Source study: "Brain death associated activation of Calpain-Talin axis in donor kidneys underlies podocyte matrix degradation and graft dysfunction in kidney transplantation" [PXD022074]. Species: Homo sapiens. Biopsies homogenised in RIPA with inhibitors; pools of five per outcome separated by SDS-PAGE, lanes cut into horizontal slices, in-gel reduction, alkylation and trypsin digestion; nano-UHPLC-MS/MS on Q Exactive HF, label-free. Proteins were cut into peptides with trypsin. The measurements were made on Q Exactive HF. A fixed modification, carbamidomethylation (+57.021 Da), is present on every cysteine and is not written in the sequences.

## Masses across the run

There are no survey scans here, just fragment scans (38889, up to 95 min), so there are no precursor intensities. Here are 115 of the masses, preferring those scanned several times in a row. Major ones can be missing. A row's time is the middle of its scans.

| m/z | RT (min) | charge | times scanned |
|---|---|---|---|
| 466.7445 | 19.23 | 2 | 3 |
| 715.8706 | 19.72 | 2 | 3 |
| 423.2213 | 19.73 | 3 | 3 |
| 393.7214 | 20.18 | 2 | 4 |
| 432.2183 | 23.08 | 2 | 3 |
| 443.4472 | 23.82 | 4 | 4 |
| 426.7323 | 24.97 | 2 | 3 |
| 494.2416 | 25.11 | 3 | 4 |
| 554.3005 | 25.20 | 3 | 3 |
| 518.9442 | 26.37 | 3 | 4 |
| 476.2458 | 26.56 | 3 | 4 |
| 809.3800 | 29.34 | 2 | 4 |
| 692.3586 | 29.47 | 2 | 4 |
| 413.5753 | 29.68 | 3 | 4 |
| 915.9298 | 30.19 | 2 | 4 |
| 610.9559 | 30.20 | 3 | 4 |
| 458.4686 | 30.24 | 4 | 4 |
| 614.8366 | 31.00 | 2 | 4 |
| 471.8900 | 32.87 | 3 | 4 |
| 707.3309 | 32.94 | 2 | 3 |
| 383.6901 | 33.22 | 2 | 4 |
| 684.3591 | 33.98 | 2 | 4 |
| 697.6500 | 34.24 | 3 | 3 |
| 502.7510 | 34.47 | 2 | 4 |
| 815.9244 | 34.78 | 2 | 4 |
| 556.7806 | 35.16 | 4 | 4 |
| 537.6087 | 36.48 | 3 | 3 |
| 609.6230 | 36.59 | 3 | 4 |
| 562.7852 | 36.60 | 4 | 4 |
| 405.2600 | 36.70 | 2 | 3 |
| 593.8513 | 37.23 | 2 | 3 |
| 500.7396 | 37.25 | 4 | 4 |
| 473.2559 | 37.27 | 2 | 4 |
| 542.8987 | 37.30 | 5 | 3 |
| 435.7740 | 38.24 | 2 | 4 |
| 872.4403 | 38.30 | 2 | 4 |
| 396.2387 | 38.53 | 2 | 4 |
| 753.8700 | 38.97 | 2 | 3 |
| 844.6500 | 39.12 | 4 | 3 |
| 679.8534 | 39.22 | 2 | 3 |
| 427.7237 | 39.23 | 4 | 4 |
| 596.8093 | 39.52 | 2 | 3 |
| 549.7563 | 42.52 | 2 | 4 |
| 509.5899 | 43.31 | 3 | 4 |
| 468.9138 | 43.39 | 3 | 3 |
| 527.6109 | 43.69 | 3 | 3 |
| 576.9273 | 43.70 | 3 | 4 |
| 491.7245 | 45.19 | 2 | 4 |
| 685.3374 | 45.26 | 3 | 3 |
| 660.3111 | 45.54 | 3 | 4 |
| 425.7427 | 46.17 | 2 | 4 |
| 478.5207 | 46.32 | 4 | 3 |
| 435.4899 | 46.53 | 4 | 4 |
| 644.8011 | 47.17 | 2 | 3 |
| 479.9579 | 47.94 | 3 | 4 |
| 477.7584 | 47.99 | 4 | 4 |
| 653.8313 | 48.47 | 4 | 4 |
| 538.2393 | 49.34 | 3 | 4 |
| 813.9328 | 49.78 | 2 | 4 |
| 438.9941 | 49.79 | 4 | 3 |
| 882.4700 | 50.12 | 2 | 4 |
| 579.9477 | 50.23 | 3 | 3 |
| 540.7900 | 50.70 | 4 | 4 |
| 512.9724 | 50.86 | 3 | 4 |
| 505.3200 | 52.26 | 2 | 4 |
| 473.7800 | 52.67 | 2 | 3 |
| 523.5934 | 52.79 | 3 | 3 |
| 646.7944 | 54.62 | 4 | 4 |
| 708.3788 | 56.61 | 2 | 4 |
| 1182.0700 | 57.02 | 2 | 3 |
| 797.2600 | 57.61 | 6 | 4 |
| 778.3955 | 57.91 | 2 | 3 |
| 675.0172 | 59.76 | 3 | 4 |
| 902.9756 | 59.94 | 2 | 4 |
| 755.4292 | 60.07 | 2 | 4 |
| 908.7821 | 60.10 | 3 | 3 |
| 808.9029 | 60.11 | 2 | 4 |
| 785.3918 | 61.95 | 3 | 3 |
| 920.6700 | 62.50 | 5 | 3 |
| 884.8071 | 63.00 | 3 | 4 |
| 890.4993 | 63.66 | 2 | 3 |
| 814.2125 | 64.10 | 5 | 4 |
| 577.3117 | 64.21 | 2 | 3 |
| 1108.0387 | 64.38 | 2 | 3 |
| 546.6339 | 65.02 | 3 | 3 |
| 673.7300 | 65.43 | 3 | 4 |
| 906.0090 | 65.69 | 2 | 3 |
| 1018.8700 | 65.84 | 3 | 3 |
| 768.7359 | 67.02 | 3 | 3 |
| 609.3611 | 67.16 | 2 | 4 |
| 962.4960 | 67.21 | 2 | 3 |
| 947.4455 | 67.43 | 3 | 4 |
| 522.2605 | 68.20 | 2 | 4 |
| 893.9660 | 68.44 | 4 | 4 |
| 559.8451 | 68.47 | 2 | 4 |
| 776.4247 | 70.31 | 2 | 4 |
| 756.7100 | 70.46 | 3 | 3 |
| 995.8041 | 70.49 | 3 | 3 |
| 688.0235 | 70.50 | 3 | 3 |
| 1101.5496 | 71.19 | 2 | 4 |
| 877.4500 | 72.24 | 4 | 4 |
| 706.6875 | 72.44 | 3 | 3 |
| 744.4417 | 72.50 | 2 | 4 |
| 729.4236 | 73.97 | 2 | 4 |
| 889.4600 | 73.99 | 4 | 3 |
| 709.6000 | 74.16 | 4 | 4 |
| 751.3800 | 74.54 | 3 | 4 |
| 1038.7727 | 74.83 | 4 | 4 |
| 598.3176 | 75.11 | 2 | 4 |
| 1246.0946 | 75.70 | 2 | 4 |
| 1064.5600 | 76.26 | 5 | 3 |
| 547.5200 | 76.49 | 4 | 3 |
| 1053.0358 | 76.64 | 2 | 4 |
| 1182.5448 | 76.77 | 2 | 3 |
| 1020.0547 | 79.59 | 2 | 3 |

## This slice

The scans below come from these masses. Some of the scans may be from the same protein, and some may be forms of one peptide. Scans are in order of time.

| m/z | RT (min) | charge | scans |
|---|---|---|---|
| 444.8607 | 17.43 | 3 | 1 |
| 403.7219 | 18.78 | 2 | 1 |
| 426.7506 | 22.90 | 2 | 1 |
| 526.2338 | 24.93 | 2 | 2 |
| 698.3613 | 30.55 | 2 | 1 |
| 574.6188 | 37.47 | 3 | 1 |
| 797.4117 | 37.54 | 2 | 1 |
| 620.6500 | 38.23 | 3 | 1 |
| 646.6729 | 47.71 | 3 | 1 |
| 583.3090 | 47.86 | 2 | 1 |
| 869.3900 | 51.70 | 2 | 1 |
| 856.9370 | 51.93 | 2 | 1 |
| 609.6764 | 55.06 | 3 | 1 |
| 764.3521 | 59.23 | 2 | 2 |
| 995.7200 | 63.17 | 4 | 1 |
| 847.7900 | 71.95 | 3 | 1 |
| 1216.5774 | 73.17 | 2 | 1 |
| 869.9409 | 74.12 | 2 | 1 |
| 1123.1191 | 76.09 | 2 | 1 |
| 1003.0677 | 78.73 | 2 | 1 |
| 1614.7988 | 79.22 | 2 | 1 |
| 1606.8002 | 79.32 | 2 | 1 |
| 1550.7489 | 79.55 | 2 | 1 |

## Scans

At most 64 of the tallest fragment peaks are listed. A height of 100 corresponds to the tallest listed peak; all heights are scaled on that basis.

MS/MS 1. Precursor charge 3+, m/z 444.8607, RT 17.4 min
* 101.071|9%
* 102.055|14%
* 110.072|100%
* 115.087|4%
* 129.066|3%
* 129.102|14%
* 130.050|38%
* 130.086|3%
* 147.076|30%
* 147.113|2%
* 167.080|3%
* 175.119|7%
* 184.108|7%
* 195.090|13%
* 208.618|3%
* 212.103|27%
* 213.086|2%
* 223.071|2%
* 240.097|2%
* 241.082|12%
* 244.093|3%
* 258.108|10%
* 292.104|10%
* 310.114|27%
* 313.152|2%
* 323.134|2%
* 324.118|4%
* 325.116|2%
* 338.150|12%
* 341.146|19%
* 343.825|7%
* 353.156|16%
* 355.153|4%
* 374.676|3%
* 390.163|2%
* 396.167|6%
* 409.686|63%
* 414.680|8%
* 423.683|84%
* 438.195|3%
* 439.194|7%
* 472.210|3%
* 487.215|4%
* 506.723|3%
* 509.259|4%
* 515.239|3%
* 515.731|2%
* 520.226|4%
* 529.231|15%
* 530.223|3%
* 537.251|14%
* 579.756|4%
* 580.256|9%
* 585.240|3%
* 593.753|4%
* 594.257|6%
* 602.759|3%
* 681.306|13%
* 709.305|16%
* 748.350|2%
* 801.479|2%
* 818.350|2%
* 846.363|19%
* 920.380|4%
Ions assigned:
147.076: y1
390.163: y3
487.215: y4
195.090: b2
310.114: b3
580.256: b5
709.305: b6
355.153: b6^2+
846.363: b7
423.683: b7^2+
472.210: b8^2+
529.231: b9^2+
593.753: b10^2+
129.066: y1-H2O
130.050: y1-NH3
258.108: y2-H2O
292.104: b3-H2O
414.680: b7-H2O^2+
520.226: b9-H2O^2+
585.240: b10-NH3^2+
681.306: a6
184.108: internal PN-CO
212.103: internal PN
244.093: internal NE
323.134: internal PNE-H2O
341.146: internal PNE
537.251: internal NREH
101.071: imm(Q)
102.055: imm(E)
110.072: imm(H)
Peptide: HGDNREHPNEQ
Probability correct: 0.99

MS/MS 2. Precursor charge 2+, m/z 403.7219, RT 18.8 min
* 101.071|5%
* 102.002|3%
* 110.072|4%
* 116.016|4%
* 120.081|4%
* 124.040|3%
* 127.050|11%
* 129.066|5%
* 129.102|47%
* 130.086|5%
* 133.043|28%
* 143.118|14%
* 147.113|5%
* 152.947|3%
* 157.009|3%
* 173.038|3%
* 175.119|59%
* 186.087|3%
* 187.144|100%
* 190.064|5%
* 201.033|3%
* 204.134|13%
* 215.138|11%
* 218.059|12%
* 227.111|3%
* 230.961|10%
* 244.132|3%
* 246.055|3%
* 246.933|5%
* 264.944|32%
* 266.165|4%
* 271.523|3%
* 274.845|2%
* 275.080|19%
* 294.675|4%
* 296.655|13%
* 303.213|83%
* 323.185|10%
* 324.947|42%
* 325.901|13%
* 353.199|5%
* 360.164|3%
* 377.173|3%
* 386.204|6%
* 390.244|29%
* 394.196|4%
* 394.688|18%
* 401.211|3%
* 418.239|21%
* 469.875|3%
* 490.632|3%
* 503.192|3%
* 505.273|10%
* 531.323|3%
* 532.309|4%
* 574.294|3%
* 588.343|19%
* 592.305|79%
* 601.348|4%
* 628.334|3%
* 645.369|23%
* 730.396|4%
Ions assigned:
175.119: y1
390.244: y3
505.273: y4
592.305: y5
296.655: y5^2+
353.199: y6^2+
215.138: b2
244.132: y4-H2O^2+
574.294: y5-H2O
187.144: a2
Peptide: TLSDKSR
Probability correct: 0.95
Probable second peptide in the scan: CGGIDKR, 2+, precursor 403.20. Ions: b2 218.059, b3 275.080, y2 303.213, y3 418.239, b5 503.192, y4 531.323, y5 588.343, y6 645.369

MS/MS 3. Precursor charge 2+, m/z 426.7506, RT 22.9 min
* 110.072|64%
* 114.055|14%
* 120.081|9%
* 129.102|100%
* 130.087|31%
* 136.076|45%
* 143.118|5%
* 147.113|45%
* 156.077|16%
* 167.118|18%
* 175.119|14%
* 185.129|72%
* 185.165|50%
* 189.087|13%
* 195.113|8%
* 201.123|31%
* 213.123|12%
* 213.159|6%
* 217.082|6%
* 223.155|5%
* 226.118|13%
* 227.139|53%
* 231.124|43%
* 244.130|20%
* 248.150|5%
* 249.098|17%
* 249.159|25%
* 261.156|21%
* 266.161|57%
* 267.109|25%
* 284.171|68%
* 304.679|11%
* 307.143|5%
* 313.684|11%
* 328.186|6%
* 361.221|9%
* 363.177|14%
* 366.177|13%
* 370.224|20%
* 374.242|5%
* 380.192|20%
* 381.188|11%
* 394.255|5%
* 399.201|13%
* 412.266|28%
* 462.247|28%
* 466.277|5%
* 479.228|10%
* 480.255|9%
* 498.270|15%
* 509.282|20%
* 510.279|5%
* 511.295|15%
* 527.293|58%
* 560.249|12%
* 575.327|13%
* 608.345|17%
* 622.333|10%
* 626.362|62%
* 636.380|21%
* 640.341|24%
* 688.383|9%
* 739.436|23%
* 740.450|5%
Ions assigned:
147.113: y1
284.171: y2
412.266: y3
527.293: y4
626.362: y5
313.684: y5^2+
739.436: y6
370.224: y6^2+
114.055: b1
227.139: b2
129.102: y1-H2O
130.087: y1-NH3
266.161: y2-H2O
394.255: y3-H2O
509.282: y4-H2O
608.345: y5-H2O
304.679: y5-H2O^2+
361.221: y6-H2O^2+
688.383: b6-H2O
328.186: internal LVD
381.188: internal DKH
480.255: internal VDKH
110.072: imm(H)
Peptide: [Acetyl]-ALVDKHK
Probability correct: 0.99

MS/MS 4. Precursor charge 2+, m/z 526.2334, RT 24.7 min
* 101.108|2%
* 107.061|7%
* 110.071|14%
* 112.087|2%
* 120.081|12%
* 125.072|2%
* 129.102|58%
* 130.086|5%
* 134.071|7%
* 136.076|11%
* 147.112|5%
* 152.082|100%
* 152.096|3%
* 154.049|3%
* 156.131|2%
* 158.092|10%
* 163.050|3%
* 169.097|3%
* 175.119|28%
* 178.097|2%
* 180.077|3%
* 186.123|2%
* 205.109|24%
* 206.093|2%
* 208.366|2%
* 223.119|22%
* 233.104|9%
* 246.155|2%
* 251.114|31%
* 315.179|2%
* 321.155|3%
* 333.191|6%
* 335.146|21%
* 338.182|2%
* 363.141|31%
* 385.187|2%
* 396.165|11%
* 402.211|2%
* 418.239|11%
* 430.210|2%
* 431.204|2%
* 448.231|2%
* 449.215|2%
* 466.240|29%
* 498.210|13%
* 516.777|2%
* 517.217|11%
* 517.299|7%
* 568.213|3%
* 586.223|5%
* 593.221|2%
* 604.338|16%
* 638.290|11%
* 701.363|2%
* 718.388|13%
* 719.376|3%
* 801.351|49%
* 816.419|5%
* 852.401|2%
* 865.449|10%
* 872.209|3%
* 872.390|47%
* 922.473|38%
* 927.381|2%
Ions assigned:
175.119: y1
338.182: y2
466.240: y3
638.290: y5
801.351: y6
872.390: y7
180.077: b1
251.114: b2
586.223: b5
158.092: y1-NH3
321.155: y2-NH3
448.231: y3-H2O
449.215: y3-NH3
233.104: b2-H2O
396.165: b3-H2O
568.213: b5-H2O
152.082: a1
223.119: a2
110.071: imm(H)
112.087: imm(R-NH3)
136.076: imm(Y)
Peptide: [Acetyl]-HAYGDQYR
Probability correct: 0.85
Runners-up: something else, 0.15

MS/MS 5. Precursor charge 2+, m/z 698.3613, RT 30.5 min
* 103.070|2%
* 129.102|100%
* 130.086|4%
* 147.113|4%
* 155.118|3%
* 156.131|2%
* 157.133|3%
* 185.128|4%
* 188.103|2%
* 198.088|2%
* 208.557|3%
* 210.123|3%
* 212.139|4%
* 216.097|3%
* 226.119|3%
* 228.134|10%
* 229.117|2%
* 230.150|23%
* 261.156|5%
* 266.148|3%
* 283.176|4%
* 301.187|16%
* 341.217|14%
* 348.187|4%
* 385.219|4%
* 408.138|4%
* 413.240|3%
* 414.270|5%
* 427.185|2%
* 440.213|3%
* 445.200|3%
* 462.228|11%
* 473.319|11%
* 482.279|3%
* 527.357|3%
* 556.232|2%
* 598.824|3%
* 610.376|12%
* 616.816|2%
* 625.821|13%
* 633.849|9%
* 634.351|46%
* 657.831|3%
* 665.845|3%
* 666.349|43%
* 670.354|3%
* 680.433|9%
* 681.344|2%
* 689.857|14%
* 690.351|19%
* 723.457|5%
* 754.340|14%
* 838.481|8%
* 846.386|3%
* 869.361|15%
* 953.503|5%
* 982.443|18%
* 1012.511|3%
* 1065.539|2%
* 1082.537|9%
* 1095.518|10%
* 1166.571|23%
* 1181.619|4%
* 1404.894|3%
Ions assigned:
147.113: y1
261.156: y2
348.187: y3
462.228: y4
754.340: y6
869.361: y7
982.443: y8
1095.518: y9
1166.571: y10
230.150: b2
301.187: b3
414.270: b4
527.357: b5
129.102: y1-H2O
130.086: y1-NH3
445.200: y4-NH3
212.139: b2-H2O
283.176: b3-H2O
408.138: internal DYE
413.240: internal ALID
Peptide: TKALIDYENSNK
Probability correct: 0.99

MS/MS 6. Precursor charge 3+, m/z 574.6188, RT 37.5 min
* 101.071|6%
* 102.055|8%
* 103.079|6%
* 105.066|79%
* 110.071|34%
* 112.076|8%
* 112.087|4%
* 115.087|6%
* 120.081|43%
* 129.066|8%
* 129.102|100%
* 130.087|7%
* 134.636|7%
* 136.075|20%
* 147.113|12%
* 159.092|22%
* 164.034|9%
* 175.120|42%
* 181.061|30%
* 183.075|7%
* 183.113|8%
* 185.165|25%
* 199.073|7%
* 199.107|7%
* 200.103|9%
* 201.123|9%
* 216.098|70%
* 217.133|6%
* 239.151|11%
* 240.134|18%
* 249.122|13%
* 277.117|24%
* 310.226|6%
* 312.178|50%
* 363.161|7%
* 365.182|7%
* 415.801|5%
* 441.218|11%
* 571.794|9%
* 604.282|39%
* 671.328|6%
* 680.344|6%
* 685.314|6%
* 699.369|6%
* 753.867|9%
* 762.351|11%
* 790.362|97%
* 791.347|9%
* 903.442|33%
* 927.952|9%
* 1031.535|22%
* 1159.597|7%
Ions assigned:
175.120: y1
312.178: y2
441.218: y3
604.282: y4
790.362: y5
903.442: y6
1031.535: y7
1159.597: y8
680.344: y10^2+
753.867: y11^2+
216.098: b2
363.161: b3
571.794: y8-NH3^2+
671.328: y10-H2O^2+
199.073: b2-NH3
200.103: internal AQ
249.122: internal FE-CO
277.117: internal FE
101.071: imm(Q)
102.055: imm(E)
110.071: imm(H)
112.087: imm(R-NH3)
120.081: imm(F)
136.075: imm(Y)
159.092: imm(W)
Peptide: SQFEAQKIWYEHR
Probability correct: 0.99

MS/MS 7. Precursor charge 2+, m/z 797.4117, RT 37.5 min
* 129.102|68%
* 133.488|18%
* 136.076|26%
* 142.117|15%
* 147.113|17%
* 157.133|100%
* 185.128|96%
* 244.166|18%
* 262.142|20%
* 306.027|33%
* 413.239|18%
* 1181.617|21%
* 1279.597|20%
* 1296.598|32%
Ions assigned:
147.113: y1
262.142: y2
1296.598: y11
185.128: b2
413.239: b4
129.102: y1-H2O
1279.597: y11-NH3
157.133: a2
136.076: imm(Y)
Peptide: ALIDYENSNKALDK
Probability correct: 0.90

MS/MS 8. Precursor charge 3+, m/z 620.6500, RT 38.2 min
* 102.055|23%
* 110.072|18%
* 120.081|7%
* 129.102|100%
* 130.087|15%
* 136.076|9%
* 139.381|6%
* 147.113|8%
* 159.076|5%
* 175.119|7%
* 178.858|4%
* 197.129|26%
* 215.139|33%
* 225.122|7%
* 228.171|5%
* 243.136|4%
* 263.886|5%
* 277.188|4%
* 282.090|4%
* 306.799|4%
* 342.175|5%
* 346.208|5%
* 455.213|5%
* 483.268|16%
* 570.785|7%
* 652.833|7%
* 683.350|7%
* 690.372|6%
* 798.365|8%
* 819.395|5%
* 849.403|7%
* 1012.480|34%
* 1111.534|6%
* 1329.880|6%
Ions assigned:
147.113: y1
346.208: y3
483.268: y4
683.350: y6
342.175: y6^2+
798.365: y7
1111.534: y10
243.136: b2
129.102: y1-H2O
130.087: y1-NH3
225.122: b2-H2O
455.213: b4-H2O
102.055: a1
215.139: a2
110.072: imm(H)
120.081: imm(F)
Peptide: ELETFKAELDAEHAQK as its M+1 isotope
Probability correct: 0.90

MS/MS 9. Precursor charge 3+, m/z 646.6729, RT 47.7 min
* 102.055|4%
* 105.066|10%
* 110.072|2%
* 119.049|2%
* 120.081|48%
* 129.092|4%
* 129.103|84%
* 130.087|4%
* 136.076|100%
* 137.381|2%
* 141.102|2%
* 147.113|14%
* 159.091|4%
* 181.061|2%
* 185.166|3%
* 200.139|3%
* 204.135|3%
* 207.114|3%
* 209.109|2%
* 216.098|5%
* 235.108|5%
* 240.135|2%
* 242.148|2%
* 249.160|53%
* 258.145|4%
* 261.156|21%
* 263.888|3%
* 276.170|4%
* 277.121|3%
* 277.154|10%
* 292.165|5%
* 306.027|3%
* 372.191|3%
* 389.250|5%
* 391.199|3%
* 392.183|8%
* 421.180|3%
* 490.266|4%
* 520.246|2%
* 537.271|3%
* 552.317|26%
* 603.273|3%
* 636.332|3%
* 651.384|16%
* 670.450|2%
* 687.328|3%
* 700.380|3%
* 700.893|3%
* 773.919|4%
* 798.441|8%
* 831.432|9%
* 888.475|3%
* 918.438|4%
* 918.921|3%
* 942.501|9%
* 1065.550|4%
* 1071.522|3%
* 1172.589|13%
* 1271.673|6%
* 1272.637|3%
Ions assigned:
147.113: y1
204.135: y2
261.156: y3
389.250: y4
552.317: y5
651.384: y6
798.441: y7
942.501: y9
1172.589: y11
1271.673: y12
636.332: y12^2+
700.380: y13^2+
773.919: y14^2+
831.432: y15^2+
277.154: b2
392.183: b3
129.103: y1-H2O
130.087: y1-NH3
249.160: a2
207.114: internal SF-CO
235.108: internal SF
276.170: internal FK
292.165: internal YK
391.199: internal DFK
490.266: internal DFKV
102.055: imm(E)
120.081: imm(F)
136.076: imm(Y)
Peptide: YLDFKVTEGSFVYKGGK
Probability correct: 0.99

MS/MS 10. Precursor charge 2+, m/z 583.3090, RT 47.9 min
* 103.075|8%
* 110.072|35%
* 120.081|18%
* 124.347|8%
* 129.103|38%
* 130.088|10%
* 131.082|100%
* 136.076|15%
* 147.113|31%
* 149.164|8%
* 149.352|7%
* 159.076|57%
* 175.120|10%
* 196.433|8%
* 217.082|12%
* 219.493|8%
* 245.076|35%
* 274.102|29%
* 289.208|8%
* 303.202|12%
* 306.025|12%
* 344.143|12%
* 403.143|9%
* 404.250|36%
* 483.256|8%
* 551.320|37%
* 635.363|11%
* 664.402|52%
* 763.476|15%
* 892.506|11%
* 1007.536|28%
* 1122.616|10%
Ions assigned:
147.113: y1
303.202: y3
404.250: y4
551.320: y5
664.402: y6
763.476: y7
892.506: y8
1007.536: y9
159.076: b2
274.102: b3
403.143: b4
129.103: y1-H2O
130.088: y1-NH3
131.082: a2
217.082: internal DE-CO
245.076: internal DE
344.143: internal DEV
120.081: imm(F)
Peptide: SADEVLFTGVK
Probability correct: 0.99

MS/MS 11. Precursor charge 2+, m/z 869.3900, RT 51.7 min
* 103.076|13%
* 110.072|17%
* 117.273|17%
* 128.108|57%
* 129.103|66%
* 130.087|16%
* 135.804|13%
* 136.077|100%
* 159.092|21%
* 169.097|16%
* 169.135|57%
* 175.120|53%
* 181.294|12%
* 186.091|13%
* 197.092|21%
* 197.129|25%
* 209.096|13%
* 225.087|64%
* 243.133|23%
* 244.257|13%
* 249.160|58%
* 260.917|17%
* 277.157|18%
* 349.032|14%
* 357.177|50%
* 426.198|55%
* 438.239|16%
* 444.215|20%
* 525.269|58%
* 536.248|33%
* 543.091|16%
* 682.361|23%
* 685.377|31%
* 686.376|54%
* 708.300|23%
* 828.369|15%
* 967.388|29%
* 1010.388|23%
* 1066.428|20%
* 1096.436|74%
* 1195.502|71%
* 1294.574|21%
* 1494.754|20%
Ions assigned:
175.120: y1
536.248: y4
708.300: y6
967.388: y8
1096.436: y9
1195.502: y10
1294.574: y11
243.133: b2
357.177: b4
444.215: b5
426.198: b5-H2O
525.269: b6-H2O
128.108: a1
Peptide: [Acetyl]-ISGGSVVEMQGDEMTR
Probability correct: 0.90

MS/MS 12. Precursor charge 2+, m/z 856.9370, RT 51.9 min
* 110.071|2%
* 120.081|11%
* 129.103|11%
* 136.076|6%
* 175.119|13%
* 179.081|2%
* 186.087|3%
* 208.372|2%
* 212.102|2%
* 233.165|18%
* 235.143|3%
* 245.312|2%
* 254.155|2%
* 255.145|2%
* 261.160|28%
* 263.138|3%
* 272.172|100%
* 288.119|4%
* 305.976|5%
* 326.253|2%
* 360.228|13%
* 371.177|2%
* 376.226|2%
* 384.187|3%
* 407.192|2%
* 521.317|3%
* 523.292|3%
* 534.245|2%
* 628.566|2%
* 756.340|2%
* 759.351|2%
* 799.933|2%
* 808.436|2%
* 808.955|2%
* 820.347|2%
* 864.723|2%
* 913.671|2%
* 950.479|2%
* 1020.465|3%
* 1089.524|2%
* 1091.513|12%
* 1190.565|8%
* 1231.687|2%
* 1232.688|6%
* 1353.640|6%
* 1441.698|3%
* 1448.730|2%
Ions assigned:
175.119: y1
272.172: y2
1020.465: y8
1091.513: y9
1190.565: y10
1353.640: y11
261.160: b2
360.228: b3
523.292: b4
1441.698: b12
255.145: y2-NH3
233.165: a2
186.087: internal AN
235.143: internal VY-CO
263.138: internal VY
120.081: imm(F)
136.076: imm(Y)
Peptide: FLVYVANFDEKDPR
Probability correct: 0.99

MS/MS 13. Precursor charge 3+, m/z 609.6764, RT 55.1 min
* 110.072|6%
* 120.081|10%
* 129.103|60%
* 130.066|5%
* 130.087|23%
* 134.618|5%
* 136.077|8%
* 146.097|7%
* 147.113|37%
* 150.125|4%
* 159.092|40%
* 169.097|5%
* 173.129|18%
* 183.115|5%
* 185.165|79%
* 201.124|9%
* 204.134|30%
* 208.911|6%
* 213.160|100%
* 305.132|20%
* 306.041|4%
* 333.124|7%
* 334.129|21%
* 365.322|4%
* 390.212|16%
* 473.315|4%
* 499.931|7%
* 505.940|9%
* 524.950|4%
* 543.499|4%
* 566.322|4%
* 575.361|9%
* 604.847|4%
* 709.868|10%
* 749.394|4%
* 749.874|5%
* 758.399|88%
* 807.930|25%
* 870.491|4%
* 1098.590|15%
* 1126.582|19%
Ions assigned:
147.113: y1
204.134: y2
390.212: y3
566.322: y10^2+
709.868: y13^2+
758.399: y14^2+
807.930: y15^2+
213.160: b2
129.103: y1-H2O
130.087: y1-NH3
749.394: y14-H2O^2+
185.165: a2
169.097: internal PA
173.129: internal LS-CO
183.115: internal LS-H2O
201.124: internal LS
159.092: imm(W)
Peptide: VLVPATDRNALSSLWGK
Probability correct: 0.90

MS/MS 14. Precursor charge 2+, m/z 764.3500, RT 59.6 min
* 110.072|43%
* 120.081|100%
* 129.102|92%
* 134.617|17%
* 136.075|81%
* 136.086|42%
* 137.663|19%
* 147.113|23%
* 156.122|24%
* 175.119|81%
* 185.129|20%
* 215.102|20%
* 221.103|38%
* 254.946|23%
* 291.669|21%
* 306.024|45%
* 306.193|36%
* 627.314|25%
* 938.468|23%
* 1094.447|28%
Ions assigned: no assignments
Peptide: none found

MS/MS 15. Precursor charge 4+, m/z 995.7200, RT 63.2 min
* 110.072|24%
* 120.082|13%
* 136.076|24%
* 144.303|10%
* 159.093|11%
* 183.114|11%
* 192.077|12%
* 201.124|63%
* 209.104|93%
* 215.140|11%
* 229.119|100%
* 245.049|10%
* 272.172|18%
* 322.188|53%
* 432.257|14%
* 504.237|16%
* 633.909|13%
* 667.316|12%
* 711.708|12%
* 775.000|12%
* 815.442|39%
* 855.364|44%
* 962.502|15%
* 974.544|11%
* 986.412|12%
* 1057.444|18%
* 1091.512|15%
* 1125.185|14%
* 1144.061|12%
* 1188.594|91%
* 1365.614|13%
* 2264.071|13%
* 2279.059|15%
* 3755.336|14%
Ions assigned:
504.237: y4
667.316: y5
855.364: y7
986.412: y8
1057.444: y9
1091.512: y30^3+
1125.185: y31^3+
229.119: b2
711.708: b19^3+
1188.594: b21-H2O^2+
201.124: a2
215.140: internal IT
110.072: imm(H)
120.082: imm(F)
136.076: imm(Y)
Peptide: VEITYTPSDGTQKVTYLVHNFEEGGGVAMGMYNQDK as its M+1 isotope
Probability correct: 0.70
Runners-up: VEITYTPSDGTQKVTYLVHN[Deamidated]FEEGGGVAMGMYNQDK, 0.15; something else, 0.15
Deamidation and a 13C precursor both add about 1 Da.

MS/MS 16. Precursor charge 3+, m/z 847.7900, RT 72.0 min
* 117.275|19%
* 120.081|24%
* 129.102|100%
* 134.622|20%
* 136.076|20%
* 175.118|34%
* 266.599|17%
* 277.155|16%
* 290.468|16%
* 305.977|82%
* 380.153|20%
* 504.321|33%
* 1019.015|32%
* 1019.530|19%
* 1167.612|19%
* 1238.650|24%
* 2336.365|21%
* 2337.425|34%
Ions assigned:
175.118: y1
1167.612: y10
1238.650: y11
1019.015: y19^2+
277.155: b2
504.321: b4
120.081: imm(F)
136.076: imm(Y)
Peptide: IYKVPSTEAEALASSLMGLFEKR as its M+1 isotope
Probability correct: 0.60
Runners-up: something else, 0.40

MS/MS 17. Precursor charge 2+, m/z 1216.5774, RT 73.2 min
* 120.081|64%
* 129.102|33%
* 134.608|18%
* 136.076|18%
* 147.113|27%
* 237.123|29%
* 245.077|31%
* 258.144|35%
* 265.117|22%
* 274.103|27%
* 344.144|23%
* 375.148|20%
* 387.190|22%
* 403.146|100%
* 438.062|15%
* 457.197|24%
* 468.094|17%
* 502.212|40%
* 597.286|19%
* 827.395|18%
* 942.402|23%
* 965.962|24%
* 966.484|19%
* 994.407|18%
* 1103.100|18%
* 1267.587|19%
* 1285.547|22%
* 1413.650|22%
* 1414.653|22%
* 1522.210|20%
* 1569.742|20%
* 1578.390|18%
Compared with scan 10, the neutral mass is about 1266.54 Da heavier. Shared peaks include that scan's b3, b4 and y1. Moved by the same mass: that scan's y3 to 1569.742 (y13 here).
Ions assigned:
147.113: y1
827.395: y6
942.402: y7
1285.547: y10
1413.650: y11
1569.742: y13
965.962: y16^2+
274.103: b3
403.146: b4
502.212: b5
129.102: y1-H2O
258.144: y2-H2O
387.190: y3-NH3
597.286: b6-H2O
375.148: a4
245.077: internal DE
344.144: internal DEV
120.081: imm(F)
1414.653: y11 iso1
Peptide: SADEVLFTGVKEVDDFFEQEK
Probability correct: 0.90

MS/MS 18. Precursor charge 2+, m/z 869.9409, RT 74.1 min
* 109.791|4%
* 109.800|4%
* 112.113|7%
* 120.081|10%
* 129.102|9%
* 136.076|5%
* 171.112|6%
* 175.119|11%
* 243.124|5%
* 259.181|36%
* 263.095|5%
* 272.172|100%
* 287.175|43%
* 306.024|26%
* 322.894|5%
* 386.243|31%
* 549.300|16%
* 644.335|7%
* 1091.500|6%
Against scan 12, the neutral mass is about 26.01 Da heavier. Recurring here: that scan's y1, y2 and y9. Shifted by that mass: scan 12's b2 to 287.175, b3 to 386.243, b4 to 549.300.
Ions assigned:
175.119: y1
272.172: y2
644.335: y5
1091.500: y9
287.175: b2
386.243: b3
549.300: b4
259.181: a2
171.112: internal VA
120.081: imm(F)
136.076: imm(Y)
Peptide: [Delta:H(2)C(2)]-FLVYVANFDEKDPR
Probability correct: 0.85
Runners-up: something else, 0.15

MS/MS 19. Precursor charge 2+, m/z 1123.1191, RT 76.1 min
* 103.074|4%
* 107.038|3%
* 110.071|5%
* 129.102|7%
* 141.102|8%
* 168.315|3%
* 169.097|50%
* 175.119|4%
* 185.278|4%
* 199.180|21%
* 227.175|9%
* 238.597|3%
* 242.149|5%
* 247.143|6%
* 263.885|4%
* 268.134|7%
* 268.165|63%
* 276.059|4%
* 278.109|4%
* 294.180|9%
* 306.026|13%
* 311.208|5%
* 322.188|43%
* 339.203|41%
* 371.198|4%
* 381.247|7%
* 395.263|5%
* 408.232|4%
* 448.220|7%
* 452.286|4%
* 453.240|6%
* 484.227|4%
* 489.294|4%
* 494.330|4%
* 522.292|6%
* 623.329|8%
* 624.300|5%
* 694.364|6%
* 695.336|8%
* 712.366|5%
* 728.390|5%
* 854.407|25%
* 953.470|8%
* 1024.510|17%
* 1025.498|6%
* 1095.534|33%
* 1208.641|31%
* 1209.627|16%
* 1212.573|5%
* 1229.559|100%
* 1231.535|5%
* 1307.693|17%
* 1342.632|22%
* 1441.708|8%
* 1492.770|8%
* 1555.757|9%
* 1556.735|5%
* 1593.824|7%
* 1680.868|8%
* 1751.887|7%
Ions assigned:
294.180: y2
522.292: y4
623.329: y5
694.364: y6
854.407: y7
953.470: y8
1024.510: y9
1095.534: y10
1208.641: y11
1307.693: y12
1492.770: y14
1593.824: y15
1680.868: y16
1751.887: y17
227.175: b2
395.263: b4
494.330: b5
129.102: y1-H2O
199.180: a2
242.149: internal AVA
268.165: internal PAV
339.203: internal PAVA
381.247: internal IPAV
Peptide: IIPAVASTNAVIAAVCATEVFK
Probability correct: 0.99
Probable second peptide in the scan: LEGGVAYNVIPATMSASFDFR, 2+, precursor 1123.05. Ions: y1 175.119, y2 322.188, y11 1229.559, y12 1342.632, y13 1441.708, y14 1555.757

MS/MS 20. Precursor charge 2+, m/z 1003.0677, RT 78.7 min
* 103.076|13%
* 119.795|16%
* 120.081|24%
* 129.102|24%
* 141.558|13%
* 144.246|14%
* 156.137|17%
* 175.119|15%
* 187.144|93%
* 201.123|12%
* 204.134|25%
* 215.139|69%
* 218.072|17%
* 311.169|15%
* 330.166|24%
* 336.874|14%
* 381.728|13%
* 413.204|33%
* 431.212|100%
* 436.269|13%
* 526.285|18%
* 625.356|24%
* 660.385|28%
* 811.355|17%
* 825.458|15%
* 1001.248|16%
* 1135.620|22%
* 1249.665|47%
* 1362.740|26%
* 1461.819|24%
Ions assigned:
204.134: y2
660.385: y6
1135.620: y11
1249.665: y12
1362.740: y13
1461.819: y14
215.139: b2
431.212: b4
129.102: y1-H2O
413.204: b4-H2O
526.285: b5-H2O
625.356: b6-H2O
187.144: a2
201.123: internal VT
120.081: imm(F)
Peptide: TITDIVLNGTAFVTLEIGK
Probability correct: 0.90

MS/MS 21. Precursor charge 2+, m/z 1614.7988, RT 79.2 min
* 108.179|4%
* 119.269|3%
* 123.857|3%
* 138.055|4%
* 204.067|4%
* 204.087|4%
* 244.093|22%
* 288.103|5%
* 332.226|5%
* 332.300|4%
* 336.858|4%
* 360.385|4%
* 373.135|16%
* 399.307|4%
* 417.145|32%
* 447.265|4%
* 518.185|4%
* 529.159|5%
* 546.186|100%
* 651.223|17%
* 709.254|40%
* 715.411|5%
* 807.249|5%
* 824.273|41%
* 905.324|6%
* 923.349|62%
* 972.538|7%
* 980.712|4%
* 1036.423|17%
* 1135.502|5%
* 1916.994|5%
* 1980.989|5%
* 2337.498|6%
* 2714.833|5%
Ions assigned:
332.226: y3
1980.989: y19
288.103: b2
417.145: b3
546.186: b4
709.254: b5
824.273: b6
923.349: b7
1036.423: b8
1135.502: b9
715.411: y7-CH4SO
529.159: b4-NH3
807.249: b6-NH3
905.324: b7-H2O
244.093: internal NE
373.135: internal NEE
Peptide: [Acetyl]-MNEEYDVIVLGTGLTECILSGIM[Oxidation]SVNGKK
Probability correct: 0.90

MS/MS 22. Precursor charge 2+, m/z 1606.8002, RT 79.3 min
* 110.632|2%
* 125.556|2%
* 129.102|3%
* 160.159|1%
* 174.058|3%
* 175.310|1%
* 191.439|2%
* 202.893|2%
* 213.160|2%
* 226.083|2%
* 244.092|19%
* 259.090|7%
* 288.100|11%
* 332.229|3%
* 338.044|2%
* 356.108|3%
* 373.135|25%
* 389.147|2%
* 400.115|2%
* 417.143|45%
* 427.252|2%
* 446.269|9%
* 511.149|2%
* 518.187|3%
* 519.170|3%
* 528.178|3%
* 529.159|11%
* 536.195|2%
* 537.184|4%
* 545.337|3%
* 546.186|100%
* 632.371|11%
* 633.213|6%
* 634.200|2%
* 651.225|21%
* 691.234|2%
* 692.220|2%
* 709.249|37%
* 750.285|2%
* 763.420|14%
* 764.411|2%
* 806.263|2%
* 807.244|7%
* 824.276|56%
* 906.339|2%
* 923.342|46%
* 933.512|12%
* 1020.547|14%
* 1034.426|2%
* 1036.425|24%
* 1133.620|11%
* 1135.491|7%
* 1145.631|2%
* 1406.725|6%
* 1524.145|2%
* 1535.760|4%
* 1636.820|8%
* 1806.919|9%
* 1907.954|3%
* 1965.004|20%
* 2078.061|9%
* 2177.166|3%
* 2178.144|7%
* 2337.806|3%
Compared with scan 21, the neutral mass is about 16.00 Da lighter. Recurring here: scan 21's b3, b4, b5, b6, b7, b8, b9 and y3. Moved by the same mass: that scan's y19 to 1965.004.
Ions assigned:
332.229: y3
446.269: y4
545.337: y5
632.371: y6
763.420: y7
933.512: y9
1020.547: y10
1133.620: y11
1406.725: y13
1636.820: y15
1806.919: y17
1965.004: y19
2078.061: y20
2177.166: y21
1145.631: y22^2+
174.058: b1
288.100: b2
417.143: b3
546.186: b4
709.249: b5
824.276: b6
923.342: b7
1036.425: b8
1135.491: b9
129.102: y1-H2O
400.115: b3-NH3
528.178: b4-H2O
529.159: b4-NH3
691.234: b5-H2O
692.220: b5-NH3
806.263: b6-H2O
807.244: b6-NH3
389.147: a3
518.187: a4
213.160: internal VI
226.083: internal NE-H2O
244.092: internal NE
259.090: internal EE
373.135: internal NEE
427.252: internal DVIV
536.195: internal NEEY
537.184: internal EEYD
Peptide: [Acetyl]-MNEEYDVIVLGTGLTECILSGIMSVNGKK
Probability correct: 0.99

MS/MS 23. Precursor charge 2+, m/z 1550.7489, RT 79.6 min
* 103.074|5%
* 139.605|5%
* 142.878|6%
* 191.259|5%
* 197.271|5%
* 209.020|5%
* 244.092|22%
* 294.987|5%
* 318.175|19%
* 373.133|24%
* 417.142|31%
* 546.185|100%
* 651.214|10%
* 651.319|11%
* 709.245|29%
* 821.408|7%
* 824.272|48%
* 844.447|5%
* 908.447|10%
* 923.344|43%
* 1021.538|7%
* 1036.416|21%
Relative to scan 21, the neutral mass is about 128.10 Da lighter. The peaks in common include scan 21's b3, b4, b5, b6, b7 and b8.
Ions assigned:
318.175: y3
821.408: y8
908.447: y9
1021.538: y10
417.142: b3
546.185: b4
709.245: b5
824.272: b6
923.344: b7
1036.416: b8
844.447: y9-CH4SO
244.092: internal NE
373.133: internal NEE
Peptide: [Acetyl]-MNEEYDVIVLGTGLTECILSGIM[Oxidation]SVNGK
Probability correct: 0.90

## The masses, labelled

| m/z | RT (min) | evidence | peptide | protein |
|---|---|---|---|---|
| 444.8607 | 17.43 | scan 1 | HGDNREHPNEQ | CTBP2 |
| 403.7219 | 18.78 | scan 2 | TLSDKSR | DTNBP1 |
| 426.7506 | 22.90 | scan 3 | [Acetyl]-ALVDKHK | CTBP2 |
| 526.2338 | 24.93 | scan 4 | [Acetyl]-HAYGDQYR | IDH1 |
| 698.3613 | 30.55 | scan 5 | TKALIDYENSNK | SNX5 |
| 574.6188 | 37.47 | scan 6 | SQFEAQKIWYEHR | IDH1 |
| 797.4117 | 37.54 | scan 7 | ALIDYENSNKALDK | SNX5 |
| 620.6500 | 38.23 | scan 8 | ELETFKAELDAEHAQK as its M+1 isotope | DTNBP1 |
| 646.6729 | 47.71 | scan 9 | YLDFKVTEGSFVYKGGK | GDI2 |
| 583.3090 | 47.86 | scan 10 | SADEVLFTGVK | SNX5 |
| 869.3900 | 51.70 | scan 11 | [Acetyl]-ISGGSVVEMQGDEMTR | IDH1 |
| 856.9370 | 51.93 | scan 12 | FLVYVANFDEKDPR | GDI2 |
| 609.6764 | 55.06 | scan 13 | VLVPATDRNALSSLWGK | EIF3E |
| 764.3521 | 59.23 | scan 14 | unknown | - |
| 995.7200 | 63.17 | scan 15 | VEITYTPSDGTQKVTYLVHNFEEGGGVAMGMYNQDK as its M+1 isotope (uncertain) | IDH1 |
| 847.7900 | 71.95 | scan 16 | IYKVPSTEAEALASSLMGLFEKR as its M+1 isotope (uncertain) | GDI2, if the peptide is right |
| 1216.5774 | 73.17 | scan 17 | SADEVLFTGVKEVDDFFEQEK | SNX5 |
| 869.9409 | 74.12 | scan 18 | [Delta:H(2)C(2)]-FLVYVANFDEKDPR | GDI2 |
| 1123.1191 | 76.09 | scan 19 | IIPAVASTNAVIAAVCATEVFK | UBA3 |
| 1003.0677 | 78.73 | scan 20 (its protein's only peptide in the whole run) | TITDIVLNGTAFVTLEIGK | DECR1 (rests on one peptide) |
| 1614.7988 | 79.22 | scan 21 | [Acetyl]-MNEEYDVIVLGTGLTECILSGIM[Oxidation]SVNGKK | GDI2 |
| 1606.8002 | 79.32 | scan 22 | [Acetyl]-MNEEYDVIVLGTGLTECILSGIMSVNGKK | GDI2 |
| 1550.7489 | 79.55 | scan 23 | [Acetyl]-MNEEYDVIVLGTGLTECILSGIM[Oxidation]SVNGK | GDI2 |

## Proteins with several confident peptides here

- Scans 1 and 3: 2 peptides of C-terminal-binding protein 2 (CTBP2, P56545). These scans cover residues 2-8 and 435-445 of its 445 residues.
- Scans 2 and 8: 2 peptides of Dysbindin (DTNBP1, Q96EV8). These scans cover residues 22-28 and 165-180 of its 351 residues.
- Scans 4, 6, 11 and 15: 4 peptides of Isocitrate dehydrogenase [NADP] cytoplasmic (IDH1, O75874). These scans cover residues 5-20, 133-140, 152-187 and 237-249 of its 414 residues.
- Scans 5, 7, 10 and 17: 4 peptides of Sorting nexin-5 (SNX5, Q9Y5X3). These scans cover residues 193-213 and 313-328 of its 404 residues.
- Scans 9, 12, 18, 21, 22 and 23: 4 peptides of Rab GDP dissociation inhibitor beta (GDI2, P50395). These scans cover residues 1-29, 99-115 and 143-156 of its 445 residues. Scan 16 may belong here too.